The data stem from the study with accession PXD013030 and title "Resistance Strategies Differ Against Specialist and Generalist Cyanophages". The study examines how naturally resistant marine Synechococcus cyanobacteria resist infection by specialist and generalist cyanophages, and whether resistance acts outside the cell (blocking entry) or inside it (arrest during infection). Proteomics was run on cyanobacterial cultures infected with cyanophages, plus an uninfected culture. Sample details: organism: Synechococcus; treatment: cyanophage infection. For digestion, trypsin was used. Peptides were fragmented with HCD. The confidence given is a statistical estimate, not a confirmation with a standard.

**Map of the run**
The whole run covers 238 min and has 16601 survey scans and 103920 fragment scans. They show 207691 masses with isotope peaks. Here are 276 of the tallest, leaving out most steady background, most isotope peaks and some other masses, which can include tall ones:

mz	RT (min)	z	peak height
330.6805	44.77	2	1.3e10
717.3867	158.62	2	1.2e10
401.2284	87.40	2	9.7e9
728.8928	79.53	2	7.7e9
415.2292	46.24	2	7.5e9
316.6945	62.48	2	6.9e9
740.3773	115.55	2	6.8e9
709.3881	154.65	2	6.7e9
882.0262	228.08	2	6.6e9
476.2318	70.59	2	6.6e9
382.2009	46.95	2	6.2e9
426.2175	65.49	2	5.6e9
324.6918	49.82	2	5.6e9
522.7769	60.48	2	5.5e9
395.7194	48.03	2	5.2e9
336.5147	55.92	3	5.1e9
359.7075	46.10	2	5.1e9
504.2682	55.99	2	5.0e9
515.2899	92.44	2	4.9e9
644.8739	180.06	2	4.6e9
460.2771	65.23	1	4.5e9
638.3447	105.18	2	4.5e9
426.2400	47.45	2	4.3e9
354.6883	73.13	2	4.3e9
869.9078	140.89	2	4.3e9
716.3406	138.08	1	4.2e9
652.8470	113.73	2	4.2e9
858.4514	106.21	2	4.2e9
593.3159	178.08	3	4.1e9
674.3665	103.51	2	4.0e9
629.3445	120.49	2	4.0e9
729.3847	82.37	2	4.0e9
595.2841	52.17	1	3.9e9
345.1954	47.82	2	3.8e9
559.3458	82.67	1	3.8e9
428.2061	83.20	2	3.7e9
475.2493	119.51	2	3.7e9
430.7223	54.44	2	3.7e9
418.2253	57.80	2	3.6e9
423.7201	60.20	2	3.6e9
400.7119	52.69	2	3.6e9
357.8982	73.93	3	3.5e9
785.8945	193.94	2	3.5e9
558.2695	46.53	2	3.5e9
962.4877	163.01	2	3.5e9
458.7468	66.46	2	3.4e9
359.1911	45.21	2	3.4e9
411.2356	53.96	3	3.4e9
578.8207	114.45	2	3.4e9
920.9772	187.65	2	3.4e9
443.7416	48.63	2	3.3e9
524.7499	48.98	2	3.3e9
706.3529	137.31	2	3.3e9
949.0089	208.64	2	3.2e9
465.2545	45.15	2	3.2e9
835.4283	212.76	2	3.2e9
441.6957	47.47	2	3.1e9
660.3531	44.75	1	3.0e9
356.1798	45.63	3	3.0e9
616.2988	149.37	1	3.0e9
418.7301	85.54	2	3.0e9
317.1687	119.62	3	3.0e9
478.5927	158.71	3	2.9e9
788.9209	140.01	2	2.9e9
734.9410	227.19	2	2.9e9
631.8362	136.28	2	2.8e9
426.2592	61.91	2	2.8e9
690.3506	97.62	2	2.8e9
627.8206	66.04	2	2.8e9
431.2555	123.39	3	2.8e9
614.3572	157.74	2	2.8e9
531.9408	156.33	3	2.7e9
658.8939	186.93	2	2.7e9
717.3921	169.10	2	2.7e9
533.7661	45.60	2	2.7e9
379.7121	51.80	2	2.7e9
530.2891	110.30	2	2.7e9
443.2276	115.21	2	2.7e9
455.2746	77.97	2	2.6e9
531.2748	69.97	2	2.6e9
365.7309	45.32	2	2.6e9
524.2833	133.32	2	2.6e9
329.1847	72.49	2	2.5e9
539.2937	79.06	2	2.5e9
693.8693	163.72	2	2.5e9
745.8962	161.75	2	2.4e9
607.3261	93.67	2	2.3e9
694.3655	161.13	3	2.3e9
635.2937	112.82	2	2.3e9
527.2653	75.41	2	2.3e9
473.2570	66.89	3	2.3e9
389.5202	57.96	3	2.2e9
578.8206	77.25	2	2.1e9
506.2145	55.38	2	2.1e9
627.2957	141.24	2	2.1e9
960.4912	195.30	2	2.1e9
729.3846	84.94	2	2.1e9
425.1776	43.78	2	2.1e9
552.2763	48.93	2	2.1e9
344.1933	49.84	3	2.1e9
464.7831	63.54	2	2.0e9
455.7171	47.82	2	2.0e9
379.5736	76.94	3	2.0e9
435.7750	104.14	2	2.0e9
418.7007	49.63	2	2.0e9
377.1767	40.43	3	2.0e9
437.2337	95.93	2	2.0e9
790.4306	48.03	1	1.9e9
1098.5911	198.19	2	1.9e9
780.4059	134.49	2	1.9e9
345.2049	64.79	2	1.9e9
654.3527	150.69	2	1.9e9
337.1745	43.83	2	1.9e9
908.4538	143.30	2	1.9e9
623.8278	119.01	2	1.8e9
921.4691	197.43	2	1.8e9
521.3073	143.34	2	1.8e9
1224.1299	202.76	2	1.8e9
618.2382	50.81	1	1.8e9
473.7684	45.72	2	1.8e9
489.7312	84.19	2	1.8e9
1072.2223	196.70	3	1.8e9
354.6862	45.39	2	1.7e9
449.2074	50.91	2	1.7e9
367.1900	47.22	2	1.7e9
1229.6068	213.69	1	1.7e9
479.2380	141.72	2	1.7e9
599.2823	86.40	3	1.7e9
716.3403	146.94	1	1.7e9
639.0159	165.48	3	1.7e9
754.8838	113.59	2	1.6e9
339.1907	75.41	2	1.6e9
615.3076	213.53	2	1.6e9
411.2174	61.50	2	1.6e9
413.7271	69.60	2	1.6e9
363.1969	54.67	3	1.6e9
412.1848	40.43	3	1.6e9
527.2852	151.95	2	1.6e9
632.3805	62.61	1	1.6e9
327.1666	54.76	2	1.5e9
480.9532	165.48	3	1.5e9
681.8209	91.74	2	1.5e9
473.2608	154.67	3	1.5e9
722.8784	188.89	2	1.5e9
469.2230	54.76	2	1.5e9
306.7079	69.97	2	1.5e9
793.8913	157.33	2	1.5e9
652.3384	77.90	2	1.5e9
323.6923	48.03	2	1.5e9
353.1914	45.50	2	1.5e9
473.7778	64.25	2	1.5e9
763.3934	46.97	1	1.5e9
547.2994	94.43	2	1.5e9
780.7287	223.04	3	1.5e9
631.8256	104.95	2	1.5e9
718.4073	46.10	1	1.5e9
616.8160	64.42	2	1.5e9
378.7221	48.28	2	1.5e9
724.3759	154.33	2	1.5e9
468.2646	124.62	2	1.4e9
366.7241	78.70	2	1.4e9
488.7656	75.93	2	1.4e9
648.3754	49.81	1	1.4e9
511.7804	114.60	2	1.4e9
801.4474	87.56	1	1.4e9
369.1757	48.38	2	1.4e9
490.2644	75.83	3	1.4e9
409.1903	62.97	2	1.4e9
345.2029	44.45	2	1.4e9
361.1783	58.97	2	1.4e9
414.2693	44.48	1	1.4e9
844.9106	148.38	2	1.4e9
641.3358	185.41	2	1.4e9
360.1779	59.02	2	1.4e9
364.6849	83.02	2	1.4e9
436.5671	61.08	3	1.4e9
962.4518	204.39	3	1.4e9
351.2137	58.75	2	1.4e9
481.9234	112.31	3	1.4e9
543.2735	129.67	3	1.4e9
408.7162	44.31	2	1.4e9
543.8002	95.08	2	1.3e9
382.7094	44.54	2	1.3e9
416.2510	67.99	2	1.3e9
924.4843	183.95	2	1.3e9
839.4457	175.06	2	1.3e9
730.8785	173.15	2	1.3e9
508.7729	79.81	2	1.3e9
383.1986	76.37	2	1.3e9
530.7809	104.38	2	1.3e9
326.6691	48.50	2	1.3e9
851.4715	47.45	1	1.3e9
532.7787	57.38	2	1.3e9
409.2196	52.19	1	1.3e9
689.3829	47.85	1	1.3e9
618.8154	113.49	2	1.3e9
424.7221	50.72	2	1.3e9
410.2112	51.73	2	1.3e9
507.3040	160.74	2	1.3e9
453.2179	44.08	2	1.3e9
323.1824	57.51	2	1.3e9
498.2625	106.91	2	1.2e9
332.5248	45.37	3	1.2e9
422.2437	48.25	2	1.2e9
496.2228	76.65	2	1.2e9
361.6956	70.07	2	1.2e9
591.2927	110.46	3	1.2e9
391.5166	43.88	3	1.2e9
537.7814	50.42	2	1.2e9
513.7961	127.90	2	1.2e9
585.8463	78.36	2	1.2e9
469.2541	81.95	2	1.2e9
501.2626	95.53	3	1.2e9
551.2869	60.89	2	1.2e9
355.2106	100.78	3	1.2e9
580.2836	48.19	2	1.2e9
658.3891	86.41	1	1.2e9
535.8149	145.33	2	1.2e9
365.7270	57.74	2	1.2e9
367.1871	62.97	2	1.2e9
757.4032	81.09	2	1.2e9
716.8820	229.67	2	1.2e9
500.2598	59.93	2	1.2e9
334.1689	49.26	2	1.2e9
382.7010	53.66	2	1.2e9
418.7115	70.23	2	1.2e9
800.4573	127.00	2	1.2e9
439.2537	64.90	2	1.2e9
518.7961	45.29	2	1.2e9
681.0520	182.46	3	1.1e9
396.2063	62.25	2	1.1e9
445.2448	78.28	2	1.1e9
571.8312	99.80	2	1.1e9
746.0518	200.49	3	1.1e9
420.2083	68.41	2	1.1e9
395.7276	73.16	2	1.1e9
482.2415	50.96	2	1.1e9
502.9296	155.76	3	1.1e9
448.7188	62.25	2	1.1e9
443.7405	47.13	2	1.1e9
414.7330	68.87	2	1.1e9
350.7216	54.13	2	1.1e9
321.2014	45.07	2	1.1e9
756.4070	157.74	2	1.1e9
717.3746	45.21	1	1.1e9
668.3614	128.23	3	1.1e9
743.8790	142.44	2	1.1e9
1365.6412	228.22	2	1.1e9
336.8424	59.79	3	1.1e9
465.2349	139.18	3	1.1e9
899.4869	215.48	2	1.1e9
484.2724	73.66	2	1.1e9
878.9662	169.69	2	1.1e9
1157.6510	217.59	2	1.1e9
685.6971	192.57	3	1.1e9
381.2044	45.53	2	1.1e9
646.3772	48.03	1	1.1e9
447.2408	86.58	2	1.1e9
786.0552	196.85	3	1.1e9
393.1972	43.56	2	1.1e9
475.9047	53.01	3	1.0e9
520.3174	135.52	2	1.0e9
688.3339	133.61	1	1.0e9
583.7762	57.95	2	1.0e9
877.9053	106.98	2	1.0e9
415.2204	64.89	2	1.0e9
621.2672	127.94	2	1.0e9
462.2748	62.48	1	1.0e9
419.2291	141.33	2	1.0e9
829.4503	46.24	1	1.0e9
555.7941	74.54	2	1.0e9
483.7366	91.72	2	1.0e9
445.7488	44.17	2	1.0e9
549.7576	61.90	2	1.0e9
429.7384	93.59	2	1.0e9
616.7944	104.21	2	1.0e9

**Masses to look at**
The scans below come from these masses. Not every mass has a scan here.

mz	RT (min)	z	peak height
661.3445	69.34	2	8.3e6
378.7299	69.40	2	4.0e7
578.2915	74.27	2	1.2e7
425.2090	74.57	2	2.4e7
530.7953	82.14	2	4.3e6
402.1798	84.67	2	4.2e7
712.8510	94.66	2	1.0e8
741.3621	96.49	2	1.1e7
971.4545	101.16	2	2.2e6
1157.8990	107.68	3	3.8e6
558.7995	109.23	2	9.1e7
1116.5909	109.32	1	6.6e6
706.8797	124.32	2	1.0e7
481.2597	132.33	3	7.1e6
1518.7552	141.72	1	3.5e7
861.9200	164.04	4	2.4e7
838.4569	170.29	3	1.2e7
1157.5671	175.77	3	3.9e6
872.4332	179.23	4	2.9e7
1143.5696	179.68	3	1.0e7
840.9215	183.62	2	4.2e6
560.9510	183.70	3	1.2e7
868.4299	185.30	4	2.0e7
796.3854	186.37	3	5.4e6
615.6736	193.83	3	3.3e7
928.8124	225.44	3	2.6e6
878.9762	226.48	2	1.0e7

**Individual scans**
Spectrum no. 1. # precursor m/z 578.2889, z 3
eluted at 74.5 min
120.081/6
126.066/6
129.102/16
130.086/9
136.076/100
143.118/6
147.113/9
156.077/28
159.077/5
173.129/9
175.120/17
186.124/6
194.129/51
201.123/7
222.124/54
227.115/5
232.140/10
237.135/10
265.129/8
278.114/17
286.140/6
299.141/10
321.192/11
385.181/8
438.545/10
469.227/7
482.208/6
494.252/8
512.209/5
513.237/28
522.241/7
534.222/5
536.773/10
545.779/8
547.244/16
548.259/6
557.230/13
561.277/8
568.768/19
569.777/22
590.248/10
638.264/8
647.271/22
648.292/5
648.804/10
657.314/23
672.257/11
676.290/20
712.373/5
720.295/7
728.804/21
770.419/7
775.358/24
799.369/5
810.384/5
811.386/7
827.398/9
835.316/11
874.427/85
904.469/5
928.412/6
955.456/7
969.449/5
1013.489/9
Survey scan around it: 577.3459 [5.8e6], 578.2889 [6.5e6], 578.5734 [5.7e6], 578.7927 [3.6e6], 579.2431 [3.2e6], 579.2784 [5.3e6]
Annotated peaks:
ion	m/z
y1	175.120
y2	232.140
y7	770.419
immonium F	120.081
b4++	227.115
Peptide: HFAPQHPM[+15.9949]PEALQGR picked at isotope +1 (speculative); alternatively NEPGNSNRRGTIAM[+15.9949]AK picked at isotope +1 (speculative)

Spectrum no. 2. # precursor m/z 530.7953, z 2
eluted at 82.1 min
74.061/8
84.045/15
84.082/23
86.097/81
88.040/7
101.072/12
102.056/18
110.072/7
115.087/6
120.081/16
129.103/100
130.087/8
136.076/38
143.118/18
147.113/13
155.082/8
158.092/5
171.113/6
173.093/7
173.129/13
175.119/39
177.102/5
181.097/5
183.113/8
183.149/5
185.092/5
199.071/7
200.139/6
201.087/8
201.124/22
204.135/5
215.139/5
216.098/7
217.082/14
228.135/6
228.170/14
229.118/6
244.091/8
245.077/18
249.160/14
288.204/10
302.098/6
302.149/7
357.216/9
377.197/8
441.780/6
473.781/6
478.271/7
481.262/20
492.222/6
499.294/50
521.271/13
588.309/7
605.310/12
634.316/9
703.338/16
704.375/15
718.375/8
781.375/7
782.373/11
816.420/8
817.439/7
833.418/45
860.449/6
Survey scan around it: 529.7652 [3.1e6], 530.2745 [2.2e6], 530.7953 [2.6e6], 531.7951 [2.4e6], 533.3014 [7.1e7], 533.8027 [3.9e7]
Annotated peaks:
ion	m/z
immonium L/I	86.097
y7	833.418
y1	175.119
immonium K-NH3	84.082
y8++	481.262
immonium E	102.056
y6	704.375
immonium E-H2O	84.045
b2	228.170
y5	605.310
b3	357.216
y3	377.197
immonium D	88.040
y4	492.222
y1-NH3	158.092
Peptide: VKEVLDAMR (firm)

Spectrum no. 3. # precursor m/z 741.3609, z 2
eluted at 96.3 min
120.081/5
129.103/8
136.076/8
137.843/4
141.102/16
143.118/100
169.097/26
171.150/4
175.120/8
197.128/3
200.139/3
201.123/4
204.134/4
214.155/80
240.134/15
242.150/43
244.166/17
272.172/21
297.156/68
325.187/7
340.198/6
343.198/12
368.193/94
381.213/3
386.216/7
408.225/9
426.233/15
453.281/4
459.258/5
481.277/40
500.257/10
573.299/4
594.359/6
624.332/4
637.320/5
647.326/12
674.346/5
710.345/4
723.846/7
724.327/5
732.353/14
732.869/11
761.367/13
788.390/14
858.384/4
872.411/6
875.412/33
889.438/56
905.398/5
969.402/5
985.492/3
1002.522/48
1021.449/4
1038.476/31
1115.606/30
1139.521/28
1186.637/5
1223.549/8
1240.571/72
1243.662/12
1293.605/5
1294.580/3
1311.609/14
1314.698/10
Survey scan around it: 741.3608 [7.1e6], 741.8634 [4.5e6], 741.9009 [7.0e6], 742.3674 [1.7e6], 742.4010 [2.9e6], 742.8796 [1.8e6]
Annotated peaks:
ion	m/z
a1	143.118
a2	214.155
y10	1240.571
b2	242.150
y7	875.412
y8	1038.476
y9	1139.521
y2	272.172
b4-H2O	426.233
y11	1311.609
prec-H2O++	732.353
y6	761.367
b3	343.198
y5	647.326
y4	500.257
y1	175.120
immonium Y	136.076
y10-NH3	1223.549
b3-H2O	325.187
y3	386.216
immonium F	120.081
y11-H2O	1293.605
y8-NH3	1021.449
y7-NH3	858.384
y11-NH3	1294.580
Peptide: [+57.0215]-LATTYNNFNNPR (fair)

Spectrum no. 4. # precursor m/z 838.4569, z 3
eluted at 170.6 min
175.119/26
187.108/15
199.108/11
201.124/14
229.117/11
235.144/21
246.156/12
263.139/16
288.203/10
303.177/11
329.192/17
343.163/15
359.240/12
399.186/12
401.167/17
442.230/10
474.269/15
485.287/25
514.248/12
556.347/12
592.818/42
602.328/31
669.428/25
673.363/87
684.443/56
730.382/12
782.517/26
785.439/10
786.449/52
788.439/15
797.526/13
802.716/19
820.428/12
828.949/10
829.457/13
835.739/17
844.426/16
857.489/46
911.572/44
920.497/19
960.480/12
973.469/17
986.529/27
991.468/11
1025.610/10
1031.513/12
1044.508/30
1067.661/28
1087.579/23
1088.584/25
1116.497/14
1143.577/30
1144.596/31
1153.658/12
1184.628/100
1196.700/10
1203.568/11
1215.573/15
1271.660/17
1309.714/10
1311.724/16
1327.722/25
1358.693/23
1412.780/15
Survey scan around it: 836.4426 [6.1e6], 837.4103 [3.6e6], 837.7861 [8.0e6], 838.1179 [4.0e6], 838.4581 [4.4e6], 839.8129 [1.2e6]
Annotated peaks:
ion	m/z
y11	1184.628
y6	673.363
y7	786.449
y8	857.489
y11++	592.818
y5	602.328
y9	986.529
b8	782.517
y1	175.119
b7	669.428
b14	1327.722
y10 isotope	1088.584
y13	1358.693
y10	1087.579
y12	1271.660
y4	474.269
internal SV	187.108
internal DI-CO	201.124
y3	359.240
internal PTEA	399.186
b12	1153.658
b6	556.347
y2	246.156
internal PT	199.108
internal DI	229.117
b14-H2O	1309.714
b11	1025.610
Peptide: LKAGSVLIGDAQSSPTEALAQDIAR picked at isotope +2 (firm)

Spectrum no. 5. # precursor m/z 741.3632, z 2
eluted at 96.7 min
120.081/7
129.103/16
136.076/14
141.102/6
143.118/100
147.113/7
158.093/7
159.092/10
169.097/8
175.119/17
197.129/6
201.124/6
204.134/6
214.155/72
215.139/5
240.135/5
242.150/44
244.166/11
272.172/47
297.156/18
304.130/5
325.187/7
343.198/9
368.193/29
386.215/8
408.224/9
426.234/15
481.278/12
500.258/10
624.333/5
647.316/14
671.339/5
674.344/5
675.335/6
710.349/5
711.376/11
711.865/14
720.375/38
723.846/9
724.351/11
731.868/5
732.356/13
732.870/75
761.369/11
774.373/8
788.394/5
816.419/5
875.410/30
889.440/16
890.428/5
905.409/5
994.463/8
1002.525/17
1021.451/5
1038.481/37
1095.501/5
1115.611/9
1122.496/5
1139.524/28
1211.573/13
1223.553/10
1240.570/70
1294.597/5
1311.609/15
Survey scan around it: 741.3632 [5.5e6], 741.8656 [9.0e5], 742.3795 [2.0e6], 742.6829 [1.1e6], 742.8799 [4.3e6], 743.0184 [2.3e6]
Annotated peaks:
ion	m/z
a1	143.118
a2	214.155
y10	1240.570
y2	272.172
b2	242.150
y8	1038.481
y7	875.410
y9	1139.524
y1	175.119
b4-H2O	426.234
y11	1311.609
immonium Y	136.076
prec-H2O++	732.356
y6	761.369
y4	500.258
y10-NH3	1223.553
b3	343.198
y3	386.215
immonium F	120.081
b3-H2O	325.187
y1-NH3	158.093
y9-NH3	1122.496
y8-NH3	1021.451
Peptide: [+57.0215]-LATTYNNFNNPR (fair)

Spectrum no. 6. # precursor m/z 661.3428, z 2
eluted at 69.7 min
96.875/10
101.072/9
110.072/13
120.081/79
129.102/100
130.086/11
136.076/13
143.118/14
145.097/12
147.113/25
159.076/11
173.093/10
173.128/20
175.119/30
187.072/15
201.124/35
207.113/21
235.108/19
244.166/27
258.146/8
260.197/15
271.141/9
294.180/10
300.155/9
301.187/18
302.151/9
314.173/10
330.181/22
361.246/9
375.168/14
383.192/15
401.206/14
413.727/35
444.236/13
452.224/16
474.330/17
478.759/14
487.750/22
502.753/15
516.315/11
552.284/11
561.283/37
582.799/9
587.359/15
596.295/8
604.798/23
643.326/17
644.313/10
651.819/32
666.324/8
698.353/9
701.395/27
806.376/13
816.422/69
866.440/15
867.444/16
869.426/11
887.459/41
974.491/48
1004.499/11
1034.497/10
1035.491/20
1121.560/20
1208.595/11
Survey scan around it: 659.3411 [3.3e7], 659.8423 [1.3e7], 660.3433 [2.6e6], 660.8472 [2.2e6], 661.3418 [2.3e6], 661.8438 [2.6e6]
Annotated peaks:
ion	m/z
y1-H2O	129.102
immonium F	120.081
y7	816.422
y9	974.491
y8	887.459
y10++	561.283
b2	201.124
y2	244.166
y1	147.113
y11++	604.798
b3-H2O	330.181
y9++	487.750
internal SF-CO	207.113
y10	1121.560
a2	173.128
internal SF	235.108
y8++	444.236
internal SA	159.076
y10-H2O++	552.284
y11	1208.595
y1-NH3	130.086
Peptide: ISFSANNASK[+58.0055]PK (fair)

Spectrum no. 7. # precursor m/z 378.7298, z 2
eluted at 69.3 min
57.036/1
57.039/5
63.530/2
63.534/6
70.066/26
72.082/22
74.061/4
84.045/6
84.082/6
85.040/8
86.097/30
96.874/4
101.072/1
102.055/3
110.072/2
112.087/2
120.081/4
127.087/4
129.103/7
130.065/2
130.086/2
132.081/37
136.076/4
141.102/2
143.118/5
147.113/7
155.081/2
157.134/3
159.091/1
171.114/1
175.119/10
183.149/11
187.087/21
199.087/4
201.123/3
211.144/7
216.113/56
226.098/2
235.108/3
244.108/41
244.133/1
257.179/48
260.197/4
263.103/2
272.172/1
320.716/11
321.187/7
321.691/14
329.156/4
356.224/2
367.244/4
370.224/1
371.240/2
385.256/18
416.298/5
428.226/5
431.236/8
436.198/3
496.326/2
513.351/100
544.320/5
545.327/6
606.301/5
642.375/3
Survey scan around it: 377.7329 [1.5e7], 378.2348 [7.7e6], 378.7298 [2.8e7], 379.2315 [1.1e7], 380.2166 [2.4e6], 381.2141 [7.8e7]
Annotated peaks: -
Peptide: not identified

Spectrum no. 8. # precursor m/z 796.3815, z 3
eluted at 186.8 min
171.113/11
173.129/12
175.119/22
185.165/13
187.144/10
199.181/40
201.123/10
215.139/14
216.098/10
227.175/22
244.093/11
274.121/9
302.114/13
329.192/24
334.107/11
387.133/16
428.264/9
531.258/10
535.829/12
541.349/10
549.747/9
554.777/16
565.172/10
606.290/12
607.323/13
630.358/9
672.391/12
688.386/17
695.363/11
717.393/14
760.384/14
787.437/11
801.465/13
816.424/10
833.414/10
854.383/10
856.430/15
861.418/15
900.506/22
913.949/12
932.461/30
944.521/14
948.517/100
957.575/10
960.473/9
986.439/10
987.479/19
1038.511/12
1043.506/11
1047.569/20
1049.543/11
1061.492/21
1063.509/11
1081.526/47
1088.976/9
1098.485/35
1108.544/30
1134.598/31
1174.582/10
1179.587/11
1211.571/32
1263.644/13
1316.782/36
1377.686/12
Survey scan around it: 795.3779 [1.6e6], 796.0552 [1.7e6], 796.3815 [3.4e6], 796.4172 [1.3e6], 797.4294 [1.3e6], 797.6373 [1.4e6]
Annotated peaks:
ion	m/z
b9	1098.485
b10	1211.571
y8	932.461
y9	1061.492
y7	861.418
b2	302.114
b10++	606.290
y9++	531.258
b17-NH3++	986.439
y10	1174.582
b9++	549.747
a2	274.121
Peptide: DWIGRPDEEIIEATM[+15.9949]SELHK picked at isotope +2 (fair); alternatively DWIGRPDEEIIEATMSELH[+15.9949]K picked at isotope +2 (speculative)

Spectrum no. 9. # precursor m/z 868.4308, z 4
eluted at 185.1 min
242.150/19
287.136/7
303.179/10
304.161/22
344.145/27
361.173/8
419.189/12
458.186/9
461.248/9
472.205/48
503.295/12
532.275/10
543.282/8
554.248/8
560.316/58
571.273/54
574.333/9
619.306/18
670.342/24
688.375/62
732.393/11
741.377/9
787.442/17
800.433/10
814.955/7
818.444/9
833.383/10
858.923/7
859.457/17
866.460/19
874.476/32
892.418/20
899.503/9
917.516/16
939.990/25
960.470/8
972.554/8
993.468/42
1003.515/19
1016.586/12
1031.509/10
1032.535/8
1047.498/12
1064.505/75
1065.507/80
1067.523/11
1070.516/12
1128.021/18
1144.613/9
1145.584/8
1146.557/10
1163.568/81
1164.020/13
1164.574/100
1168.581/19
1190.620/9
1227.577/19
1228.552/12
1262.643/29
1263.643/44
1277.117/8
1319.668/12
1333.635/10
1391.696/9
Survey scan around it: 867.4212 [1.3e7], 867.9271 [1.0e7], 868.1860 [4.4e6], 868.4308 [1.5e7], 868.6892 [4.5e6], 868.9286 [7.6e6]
Annotated peaks:
ion	m/z
y6	688.375
y5	560.316
y8	874.476
y24++	1227.577
y9	1003.515
y21++	1128.021
y7	787.442
y20++	1070.516
y4	503.295
b26-H2O++	1333.635
y2	303.179
internal PSASD	458.186
b22+++	741.377
y25++	1277.117
b20++	1032.535
y5-NH3	543.282
Peptide: [+42.0106]-M[+15.9949]KSVITTVVGAADSASRFPSASDMESVQGSIQR (fair); alternatively M[+15.9949]K[+42.0106]SVITTVVGAADSASRFPSASDMESVQGSIQR (speculative)
Looks chimeric with: DDLQVVATC[+57.0215]LSLDER [z=2] - y2 304.161, b3 344.145, y3 419.189, b4 472.205, y4 532.275, b5 571.273, y5 619.306, b6 670.342, y6 732.393, y7 892.418, y8 993.468, y9 1064.505, y10 1163.568, y11 1262.643

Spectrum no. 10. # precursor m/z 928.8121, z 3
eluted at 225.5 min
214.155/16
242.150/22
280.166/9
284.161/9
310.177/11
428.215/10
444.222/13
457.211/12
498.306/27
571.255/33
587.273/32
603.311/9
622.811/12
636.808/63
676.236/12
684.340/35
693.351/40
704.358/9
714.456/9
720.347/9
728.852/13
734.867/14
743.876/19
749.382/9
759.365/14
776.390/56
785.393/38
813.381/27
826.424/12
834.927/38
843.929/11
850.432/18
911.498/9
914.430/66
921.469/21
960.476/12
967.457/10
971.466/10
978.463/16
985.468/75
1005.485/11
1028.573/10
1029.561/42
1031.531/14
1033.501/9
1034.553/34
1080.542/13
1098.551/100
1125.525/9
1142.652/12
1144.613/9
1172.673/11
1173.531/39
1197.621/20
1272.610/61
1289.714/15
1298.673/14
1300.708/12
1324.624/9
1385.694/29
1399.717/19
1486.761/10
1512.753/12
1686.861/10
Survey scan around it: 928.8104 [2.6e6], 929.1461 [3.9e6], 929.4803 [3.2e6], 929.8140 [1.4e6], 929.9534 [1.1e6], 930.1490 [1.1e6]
Annotated peaks:
ion	m/z
y9	1098.551
y8	985.468
y7	914.430
b12++	636.808
b12	1272.610
b13++	693.351
b11	1173.531
b15-H2O++	785.393
b16-H2O++	834.927
y5	684.340
y9-CH4SO	1034.553
y4	571.255
b11++	587.273
b13	1385.694
y6	813.381
b4	498.306
y8-CH4SO	921.469
y10	1197.621
y12	1399.717
b14++	743.876
y7-CH4SO	850.432
b14-H2O++	734.867
y11	1298.673
y9-H2O	1080.542
y3	457.211
y2	310.177
b16++	843.929
y8-H2O	967.457
b16	1686.861
y6-CH4SO	749.382
Peptide: IRDIPSSSDSDVITTVIATEINM[+15.9949]YK (good)

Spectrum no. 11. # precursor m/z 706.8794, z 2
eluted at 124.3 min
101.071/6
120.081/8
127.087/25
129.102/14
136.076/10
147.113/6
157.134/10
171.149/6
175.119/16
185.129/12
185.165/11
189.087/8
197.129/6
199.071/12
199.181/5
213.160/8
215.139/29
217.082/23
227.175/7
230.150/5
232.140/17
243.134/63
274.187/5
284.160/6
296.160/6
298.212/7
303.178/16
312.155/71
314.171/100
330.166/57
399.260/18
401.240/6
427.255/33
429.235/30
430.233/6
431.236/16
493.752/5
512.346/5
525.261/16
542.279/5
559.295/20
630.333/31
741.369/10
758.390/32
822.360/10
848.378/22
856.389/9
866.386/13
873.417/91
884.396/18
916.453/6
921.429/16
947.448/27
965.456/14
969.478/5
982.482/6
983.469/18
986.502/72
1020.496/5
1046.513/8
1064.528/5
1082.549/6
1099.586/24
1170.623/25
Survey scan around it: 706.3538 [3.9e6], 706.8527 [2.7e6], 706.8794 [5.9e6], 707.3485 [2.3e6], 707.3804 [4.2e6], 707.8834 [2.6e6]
Annotated peaks:
ion	m/z
b3	314.171
y8	873.417
y9	986.502
b2	243.134
b4	427.255
y7	758.390
y6	630.333
a2	215.139
y11	1170.623
y10	1099.586
y5	559.295
a4	399.260
y2	232.140
y3	303.178
y1	175.119
y4	431.236
internal AL	185.129
y7-NH3	741.369
internal AL-CO	157.134
y8-NH3	856.389
internal ALL	298.212
internal LL	227.175
b3-H2O	296.160
immonium Q	101.071
y9-NH3	969.478
y9++	493.752
internal LL-CO	199.181
Peptide: LEALLDQAQQAGR (firm)

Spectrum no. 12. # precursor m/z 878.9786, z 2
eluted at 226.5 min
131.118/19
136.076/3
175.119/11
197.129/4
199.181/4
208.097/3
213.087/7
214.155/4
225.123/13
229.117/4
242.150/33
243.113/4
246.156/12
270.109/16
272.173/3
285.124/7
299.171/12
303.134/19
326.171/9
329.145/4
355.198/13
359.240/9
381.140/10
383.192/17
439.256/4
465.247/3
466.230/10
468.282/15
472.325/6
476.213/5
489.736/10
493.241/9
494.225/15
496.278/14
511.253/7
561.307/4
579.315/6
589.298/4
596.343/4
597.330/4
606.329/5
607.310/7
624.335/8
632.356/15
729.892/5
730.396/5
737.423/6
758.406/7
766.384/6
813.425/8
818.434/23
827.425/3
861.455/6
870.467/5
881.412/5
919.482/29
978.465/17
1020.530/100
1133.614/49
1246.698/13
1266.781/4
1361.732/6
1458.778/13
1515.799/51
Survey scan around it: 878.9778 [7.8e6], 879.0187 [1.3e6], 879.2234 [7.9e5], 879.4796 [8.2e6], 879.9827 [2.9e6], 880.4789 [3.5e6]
Annotated peaks:
ion	m/z
y8	1020.530
y13	1515.799
y9	1133.614
b2	242.150
y7	919.482
y6	818.434
internal GPDL	383.192
internal GPD	270.109
b5-NH3	494.225
y5	632.356
b2-NH3	225.123
y12	1458.778
y10	1246.698
b3	299.171
y2	246.156
y1	175.119
b5-H2O	493.241
internal PDL	326.171
y3	359.240
b6	624.335
y14-H2O++	813.425
b6-NH3	607.310
b5	511.253
internal PD	213.087
y13++	758.406
y4	472.325
b7	737.423
y11	1361.732
prec-NH3++	870.467
y12++ isotope	730.396
y12++	729.892
b6-H2O	606.329
a6	596.343
internal PDLI	439.256
internal DL	229.117
a2	214.155
Peptide: LQGPDLITTWC[+57.0215]LLAR (firm)

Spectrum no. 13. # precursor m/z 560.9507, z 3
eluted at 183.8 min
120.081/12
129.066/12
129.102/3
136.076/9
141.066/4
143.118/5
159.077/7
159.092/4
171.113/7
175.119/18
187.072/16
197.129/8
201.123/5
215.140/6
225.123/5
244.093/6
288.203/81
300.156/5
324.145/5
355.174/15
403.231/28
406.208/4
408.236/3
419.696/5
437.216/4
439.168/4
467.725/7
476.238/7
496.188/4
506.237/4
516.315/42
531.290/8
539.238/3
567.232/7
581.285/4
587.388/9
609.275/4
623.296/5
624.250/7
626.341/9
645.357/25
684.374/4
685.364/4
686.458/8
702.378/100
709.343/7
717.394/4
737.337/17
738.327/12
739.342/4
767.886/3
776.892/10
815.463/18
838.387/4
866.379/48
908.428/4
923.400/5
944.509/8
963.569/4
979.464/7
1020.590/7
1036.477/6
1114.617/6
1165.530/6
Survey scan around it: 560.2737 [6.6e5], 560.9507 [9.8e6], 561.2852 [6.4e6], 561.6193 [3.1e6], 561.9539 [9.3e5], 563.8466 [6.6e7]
Annotated peaks:
ion	m/z
y6	702.378
y2	288.203
b8	866.379
y4	516.315
y3	403.231
y5	645.357
y1	175.119
y7	815.463
b7	737.337
internal AD	187.072
b2	129.066
y13++	776.892
y11++	626.341
y8	944.509
internal GI	171.113
b5	567.232
b9	979.464
internal AD-CO	159.077
b6	624.250
a7	709.343
y10	1114.617
b3	244.093
b10	1036.477
b11	1165.530
internal GIE	300.156
internal WH	324.145
internal GI-CO	143.118
immonium W	159.092
a8	838.387
internal HGIE	437.216
y6-H2O	684.374
y7++	408.236
y13-H2O++	767.886
a5	539.238
Peptide: GADWHGIELGELDLR (firm)

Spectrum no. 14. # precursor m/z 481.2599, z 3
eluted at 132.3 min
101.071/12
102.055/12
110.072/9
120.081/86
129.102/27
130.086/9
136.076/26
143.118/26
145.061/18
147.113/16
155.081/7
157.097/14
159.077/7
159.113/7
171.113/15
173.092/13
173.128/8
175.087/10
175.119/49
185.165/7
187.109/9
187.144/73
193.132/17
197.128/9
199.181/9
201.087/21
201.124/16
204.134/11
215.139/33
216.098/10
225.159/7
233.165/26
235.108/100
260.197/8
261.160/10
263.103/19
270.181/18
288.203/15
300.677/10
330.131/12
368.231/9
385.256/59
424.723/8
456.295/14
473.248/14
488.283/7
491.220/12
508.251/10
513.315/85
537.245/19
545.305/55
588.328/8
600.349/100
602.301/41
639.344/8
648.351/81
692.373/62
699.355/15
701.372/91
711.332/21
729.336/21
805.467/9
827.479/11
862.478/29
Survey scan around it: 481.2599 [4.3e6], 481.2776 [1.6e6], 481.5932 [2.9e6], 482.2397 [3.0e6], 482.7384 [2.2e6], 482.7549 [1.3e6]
Annotated peaks:
ion	m/z
y6	600.349
y5	513.315
a2	187.144
y3	385.256
y1	175.119
b2	215.139
b8-H2O	711.332
b8	729.336
y3++	193.132
y2	288.203
y4	456.295
immonium E	102.055
internal AEE	330.131
y9	827.479
y6++	300.677
internal SGA	216.098
y3-NH3	368.231
b2-H2O	197.128
Peptide: TLAEEAGGLSGAPLR (firm)
Looks chimeric with: VGLFGGAGVGK [z=2] - y1 147.113, b2 157.097, y2 204.134, b3 270.181, y6 488.283, y7 545.305, y8 692.373, y10 862.478

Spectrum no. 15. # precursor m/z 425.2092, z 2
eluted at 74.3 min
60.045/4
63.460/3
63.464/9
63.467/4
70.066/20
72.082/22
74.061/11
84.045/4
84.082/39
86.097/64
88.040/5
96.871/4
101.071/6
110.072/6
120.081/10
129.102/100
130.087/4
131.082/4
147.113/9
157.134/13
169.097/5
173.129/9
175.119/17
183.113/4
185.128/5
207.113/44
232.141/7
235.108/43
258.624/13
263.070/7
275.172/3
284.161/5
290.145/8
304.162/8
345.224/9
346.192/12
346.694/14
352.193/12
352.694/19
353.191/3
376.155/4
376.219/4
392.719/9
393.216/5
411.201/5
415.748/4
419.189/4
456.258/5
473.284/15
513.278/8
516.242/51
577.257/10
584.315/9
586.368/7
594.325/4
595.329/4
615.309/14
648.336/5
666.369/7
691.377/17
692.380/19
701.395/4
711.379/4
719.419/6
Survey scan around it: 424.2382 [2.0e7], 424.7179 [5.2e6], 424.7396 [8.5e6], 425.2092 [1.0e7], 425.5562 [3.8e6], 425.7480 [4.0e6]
Annotated peaks:
ion	m/z
y4	516.242
a2	207.113
b2	235.108
immonium V	72.082
immonium P	70.066
y1	175.119
y5	615.309
y4++	258.624
immonium F	120.081
y2	290.145
immonium D	88.040
a1	60.045
y3	419.189
immonium E-H2O	84.045
Peptide: SFVPEDR (firm)

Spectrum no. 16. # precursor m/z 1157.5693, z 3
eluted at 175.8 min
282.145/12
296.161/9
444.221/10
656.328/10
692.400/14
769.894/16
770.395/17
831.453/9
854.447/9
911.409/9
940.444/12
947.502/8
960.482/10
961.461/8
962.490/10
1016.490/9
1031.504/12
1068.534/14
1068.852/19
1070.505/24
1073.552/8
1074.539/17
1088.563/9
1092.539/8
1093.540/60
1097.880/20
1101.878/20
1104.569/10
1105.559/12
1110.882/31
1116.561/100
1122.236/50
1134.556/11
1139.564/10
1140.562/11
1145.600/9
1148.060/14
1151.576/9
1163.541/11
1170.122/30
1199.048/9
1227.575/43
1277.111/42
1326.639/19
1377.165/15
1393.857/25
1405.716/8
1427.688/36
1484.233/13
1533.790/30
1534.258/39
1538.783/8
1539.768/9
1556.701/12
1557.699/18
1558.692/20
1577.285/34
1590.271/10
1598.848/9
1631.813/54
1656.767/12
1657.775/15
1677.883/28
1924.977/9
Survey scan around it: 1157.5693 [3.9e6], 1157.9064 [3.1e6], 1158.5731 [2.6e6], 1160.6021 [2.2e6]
Annotated peaks:
ion	m/z
y10-H2O	1116.561
y24++	1227.575
y25++	1277.111
y28++	1427.688
y31++	1577.285
y20++	1070.505
y26++	1326.639
y27++	1377.165
y29++	1484.233
y10	1134.556
y22++	1163.541
y23++	1199.048
prec-H2O+++	1151.576
Peptide: [+42.0106]-M[+15.9949]KSVITTVVGAADSASRFPSASDMESVQGSIQR (fair); alternatively M[+15.9949]K[+42.0106]SVITTVVGAADSASRFPSASDMESVQGSIQR (speculative)

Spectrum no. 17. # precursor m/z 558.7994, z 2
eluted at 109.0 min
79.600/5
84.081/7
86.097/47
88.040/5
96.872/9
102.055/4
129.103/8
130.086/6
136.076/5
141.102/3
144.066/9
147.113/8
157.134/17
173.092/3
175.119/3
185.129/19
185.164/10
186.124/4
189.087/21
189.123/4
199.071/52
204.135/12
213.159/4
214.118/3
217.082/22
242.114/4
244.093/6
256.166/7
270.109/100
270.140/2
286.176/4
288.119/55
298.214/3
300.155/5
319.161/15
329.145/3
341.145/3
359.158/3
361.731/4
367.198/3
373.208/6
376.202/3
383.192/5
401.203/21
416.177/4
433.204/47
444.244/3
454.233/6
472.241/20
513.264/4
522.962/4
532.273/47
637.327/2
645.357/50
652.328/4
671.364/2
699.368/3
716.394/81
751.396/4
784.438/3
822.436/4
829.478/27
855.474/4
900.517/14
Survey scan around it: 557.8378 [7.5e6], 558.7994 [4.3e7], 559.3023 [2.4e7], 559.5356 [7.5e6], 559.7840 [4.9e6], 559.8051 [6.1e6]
Annotated peaks:
ion	m/z
y6	716.394
y5	645.357
immonium L/I	86.097
y4	532.273
b4	401.203
b5	472.241
b5-H2O	454.233
a4	373.208
b3	300.155
b4-H2O	383.192
a1	88.040
y2-H2O	213.159
internal IAT	286.176
a5	444.244
Peptide: DIATAIWDVL (good)

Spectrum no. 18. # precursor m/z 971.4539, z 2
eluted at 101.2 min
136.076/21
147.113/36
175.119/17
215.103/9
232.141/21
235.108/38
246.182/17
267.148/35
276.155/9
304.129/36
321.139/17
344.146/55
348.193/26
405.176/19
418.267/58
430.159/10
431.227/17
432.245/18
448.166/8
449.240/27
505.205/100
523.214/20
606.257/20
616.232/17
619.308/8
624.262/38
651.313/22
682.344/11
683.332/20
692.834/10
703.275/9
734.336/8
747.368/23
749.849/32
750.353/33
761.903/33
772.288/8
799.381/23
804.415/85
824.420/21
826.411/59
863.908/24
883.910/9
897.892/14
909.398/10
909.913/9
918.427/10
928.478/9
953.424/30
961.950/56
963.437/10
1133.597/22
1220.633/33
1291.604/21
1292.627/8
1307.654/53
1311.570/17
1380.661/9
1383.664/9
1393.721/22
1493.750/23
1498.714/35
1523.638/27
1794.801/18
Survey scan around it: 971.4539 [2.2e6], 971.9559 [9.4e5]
Annotated peaks:
ion	m/z
y15++	826.411
y4	418.267
prec-H2O++	961.950
y12	1307.654
y1	147.113
y11	1220.633
b14	1523.638
y13	1493.750
y13++	747.368
y10	1133.597
immonium Y	136.076
b17	1794.801
b12	1311.570
b6-H2O	616.232
y2	246.182
b17++	897.892
b5-H2O	430.159
y17-H2O++	918.427
b7-H2O	703.275
y16++	883.910
b5	448.166
Peptide: SSDGTWSSYPSRPDTAVK picked at isotope +1 (firm)

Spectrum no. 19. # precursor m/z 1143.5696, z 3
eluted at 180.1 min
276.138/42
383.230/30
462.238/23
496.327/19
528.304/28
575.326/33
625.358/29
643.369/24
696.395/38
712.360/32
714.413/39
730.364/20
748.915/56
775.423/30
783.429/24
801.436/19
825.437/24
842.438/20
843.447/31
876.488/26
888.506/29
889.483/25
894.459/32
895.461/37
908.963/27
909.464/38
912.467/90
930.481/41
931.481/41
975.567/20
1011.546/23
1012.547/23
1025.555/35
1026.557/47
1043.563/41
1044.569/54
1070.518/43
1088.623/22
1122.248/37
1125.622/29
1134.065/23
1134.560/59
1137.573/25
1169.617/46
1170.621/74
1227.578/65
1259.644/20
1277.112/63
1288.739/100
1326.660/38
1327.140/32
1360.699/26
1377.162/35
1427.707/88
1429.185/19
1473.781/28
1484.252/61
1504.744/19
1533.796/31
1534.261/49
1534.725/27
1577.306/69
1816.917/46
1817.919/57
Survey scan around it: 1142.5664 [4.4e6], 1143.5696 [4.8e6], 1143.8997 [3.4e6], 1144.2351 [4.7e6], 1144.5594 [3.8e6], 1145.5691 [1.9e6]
Annotated peaks:
ion	m/z
y28++	1427.707
y31++	1577.306
y24++	1227.578
y25++	1277.112
y29++	1484.252
y10	1134.560
y20++	1070.518
b2	276.138
y26++	1326.660
y27++	1377.162
b5	575.326
y30++	1533.796
b8	876.488
prec-H2O+++	1137.573
b20++	1011.546
b4	462.238
b9	975.567
Peptide: M[+15.9949]KSVITTVVGAADSASRFPSASDMESVQGSIQR (good)

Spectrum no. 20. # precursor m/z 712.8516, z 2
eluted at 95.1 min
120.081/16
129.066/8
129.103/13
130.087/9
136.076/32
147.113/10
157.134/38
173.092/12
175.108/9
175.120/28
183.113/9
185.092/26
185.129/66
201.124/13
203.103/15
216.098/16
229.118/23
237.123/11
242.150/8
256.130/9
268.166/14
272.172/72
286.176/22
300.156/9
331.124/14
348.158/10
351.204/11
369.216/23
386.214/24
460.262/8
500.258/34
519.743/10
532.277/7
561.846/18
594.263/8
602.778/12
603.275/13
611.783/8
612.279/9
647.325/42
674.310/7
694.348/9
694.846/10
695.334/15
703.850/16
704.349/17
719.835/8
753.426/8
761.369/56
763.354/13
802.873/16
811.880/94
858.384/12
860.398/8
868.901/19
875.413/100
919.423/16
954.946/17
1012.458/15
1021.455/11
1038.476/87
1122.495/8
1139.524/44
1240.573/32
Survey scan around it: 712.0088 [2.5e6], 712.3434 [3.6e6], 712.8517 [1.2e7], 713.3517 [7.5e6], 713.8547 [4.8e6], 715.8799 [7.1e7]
Annotated peaks:
ion	m/z
y7	875.413
y8	1038.476
y2	272.172
b2	185.129
y6	761.369
y9	1139.524
y5	647.325
a2	157.134
y4	500.258
immonium Y	136.076
y10	1240.573
y1	175.120
internal TT-H2O	185.092
y3	386.214
b4-H2O	369.216
b3	286.176
prec-H2O++ isotope	704.349
prec-H2O++	703.850
immonium F	120.081
internal TT	203.103
b3-H2O	268.166
y7-NH3	858.384
internal AT	173.092
y8++	519.743
internal TT-CO	175.108
y10-NH3++	612.279
y10-H2O++	611.783
y9-NH3	1122.495
b5-H2O	532.277
Peptide: LATTYNNFNNPR (firm)

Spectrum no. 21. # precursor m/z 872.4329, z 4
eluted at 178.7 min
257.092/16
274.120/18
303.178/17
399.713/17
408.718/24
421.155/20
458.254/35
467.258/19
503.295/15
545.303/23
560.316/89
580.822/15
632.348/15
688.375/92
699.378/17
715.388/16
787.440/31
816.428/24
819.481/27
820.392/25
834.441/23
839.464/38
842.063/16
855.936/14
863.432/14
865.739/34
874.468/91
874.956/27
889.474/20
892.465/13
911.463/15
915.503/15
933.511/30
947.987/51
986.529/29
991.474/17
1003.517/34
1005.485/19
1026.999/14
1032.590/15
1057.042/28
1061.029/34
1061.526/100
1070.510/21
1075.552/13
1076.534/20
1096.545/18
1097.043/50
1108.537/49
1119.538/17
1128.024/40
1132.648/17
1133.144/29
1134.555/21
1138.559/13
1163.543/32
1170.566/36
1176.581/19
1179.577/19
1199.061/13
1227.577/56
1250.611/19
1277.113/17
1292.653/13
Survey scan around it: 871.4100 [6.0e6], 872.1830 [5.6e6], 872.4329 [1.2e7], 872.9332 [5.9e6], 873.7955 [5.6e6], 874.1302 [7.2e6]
Compared with scan 19, this peptide measures about 58.02 Da heavier. Shared peaks include that scan's y10, y20++, y24++ and y25++.
Annotated peaks:
ion	m/z
y6	688.375
y8	874.468
y5	560.316
y24++	1227.577
y21++	1128.024
y9	1003.517
y22++	1163.543
y7	787.440
b17++	874.956
y10	1134.555
y20++	1070.510
y2	303.178
y18++	991.474
y25++	1277.113
y4	503.295
y19++	1026.999
y23++	1199.061
Peptide: M[+15.9949]K[+58.0055]SVITTVVGAADSASRFPSASDMESVQGSIQR (fair)

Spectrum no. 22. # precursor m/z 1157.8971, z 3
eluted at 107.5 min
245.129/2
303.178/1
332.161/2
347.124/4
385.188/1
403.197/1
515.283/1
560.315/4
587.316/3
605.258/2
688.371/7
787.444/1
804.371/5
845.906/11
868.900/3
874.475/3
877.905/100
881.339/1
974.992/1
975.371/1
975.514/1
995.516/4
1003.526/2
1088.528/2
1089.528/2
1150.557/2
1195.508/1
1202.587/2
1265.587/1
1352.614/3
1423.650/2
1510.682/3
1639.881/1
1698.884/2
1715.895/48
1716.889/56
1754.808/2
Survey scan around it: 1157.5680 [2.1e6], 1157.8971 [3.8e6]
Annotated peaks: -
Peptide: no reliable match

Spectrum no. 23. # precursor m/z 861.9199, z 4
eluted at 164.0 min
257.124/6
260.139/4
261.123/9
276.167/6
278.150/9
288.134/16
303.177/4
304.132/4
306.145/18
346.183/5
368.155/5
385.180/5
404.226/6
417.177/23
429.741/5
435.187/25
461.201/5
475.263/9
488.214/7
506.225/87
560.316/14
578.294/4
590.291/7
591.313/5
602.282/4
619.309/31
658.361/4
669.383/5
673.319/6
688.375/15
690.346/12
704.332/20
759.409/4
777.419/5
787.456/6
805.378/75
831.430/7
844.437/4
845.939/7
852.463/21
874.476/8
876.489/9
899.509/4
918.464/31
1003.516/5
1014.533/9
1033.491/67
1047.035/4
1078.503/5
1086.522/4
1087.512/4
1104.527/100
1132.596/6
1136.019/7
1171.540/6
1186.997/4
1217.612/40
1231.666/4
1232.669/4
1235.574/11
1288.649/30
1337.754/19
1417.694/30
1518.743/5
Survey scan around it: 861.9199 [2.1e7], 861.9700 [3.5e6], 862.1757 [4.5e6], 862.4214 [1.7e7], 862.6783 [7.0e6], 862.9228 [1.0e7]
Compared with scan 19, the neutral mass is about 15.96 Da heavier. Shared peaks include that scan's b8. Moved by the same mass, divided by the ion's charge: that scan's y20++ to 1078.503, y24++ to 1235.574.
Annotated peaks:
ion	m/z
y6	688.375
y5	560.316
y24++	1235.574
b8	876.489
y8	874.476
y21++	1136.019
b17++	845.939
y22++	1171.540
y20++	1078.503
b7	777.419
y9	1003.516
b8-H2O++	429.741
b6-H2O	658.361
b21++	1047.035
b7-H2O	759.409
y2	303.177
Peptide: M[+15.9949]KSVITTVVGAADSASRFPSASDM[+15.9949]ESVQGSIQR (good)

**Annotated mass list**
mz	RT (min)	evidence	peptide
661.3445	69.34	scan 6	ISFSANNASK[+58.0055]PK (uncertain)
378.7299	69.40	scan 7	unknown
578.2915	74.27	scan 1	HFAPQHPM[+15.9949]PEALQGR picked at isotope +1 (only a guess)
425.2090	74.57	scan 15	SFVPEDR
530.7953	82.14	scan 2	VKEVLDAMR
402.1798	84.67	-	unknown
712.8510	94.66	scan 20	LATTYNNFNNPR
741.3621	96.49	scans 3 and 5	[+57.0215]-LATTYNNFNNPR (uncertain)
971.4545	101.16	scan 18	SSDGTWSSYPSRPDTAVK picked at isotope +1
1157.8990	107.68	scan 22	unknown
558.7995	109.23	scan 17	DIATAIWDVL
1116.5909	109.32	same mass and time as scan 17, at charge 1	DIATAIWDVL
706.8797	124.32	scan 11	LEALLDQAQQAGR
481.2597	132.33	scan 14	TLAEEAGGLSGAPLR
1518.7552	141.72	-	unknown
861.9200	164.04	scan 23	M[+15.9949]KSVITTVVGAADSASRFPSASDM[+15.9949]ESVQGSIQR
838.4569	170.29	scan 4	LKAGSVLIGDAQSSPTEALAQDIAR picked at isotope +2
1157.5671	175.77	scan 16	[+42.0106]-M[+15.9949]KSVITTVVGAADSASRFPSASDMESVQGSIQR (site uncertain)
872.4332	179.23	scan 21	M[+15.9949]K[+58.0055]SVITTVVGAADSASRFPSASDMESVQGSIQR (uncertain)
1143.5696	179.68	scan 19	M[+15.9949]KSVITTVVGAADSASRFPSASDMESVQGSIQR
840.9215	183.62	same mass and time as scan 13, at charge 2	GADWHGIELGELDLR
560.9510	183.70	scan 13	GADWHGIELGELDLR
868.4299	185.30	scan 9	[+42.0106]-M[+15.9949]KSVITTVVGAADSASRFPSASDMESVQGSIQR (site uncertain)
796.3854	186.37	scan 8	DWIGRPDEEIIEATM[+15.9949]SELHK picked at isotope +2 (uncertain)
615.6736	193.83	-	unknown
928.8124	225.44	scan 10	IRDIPSSSDSDVITTVIATEINM[+15.9949]YK
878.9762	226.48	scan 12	LQGPDLITTWC[+57.0215]LLAR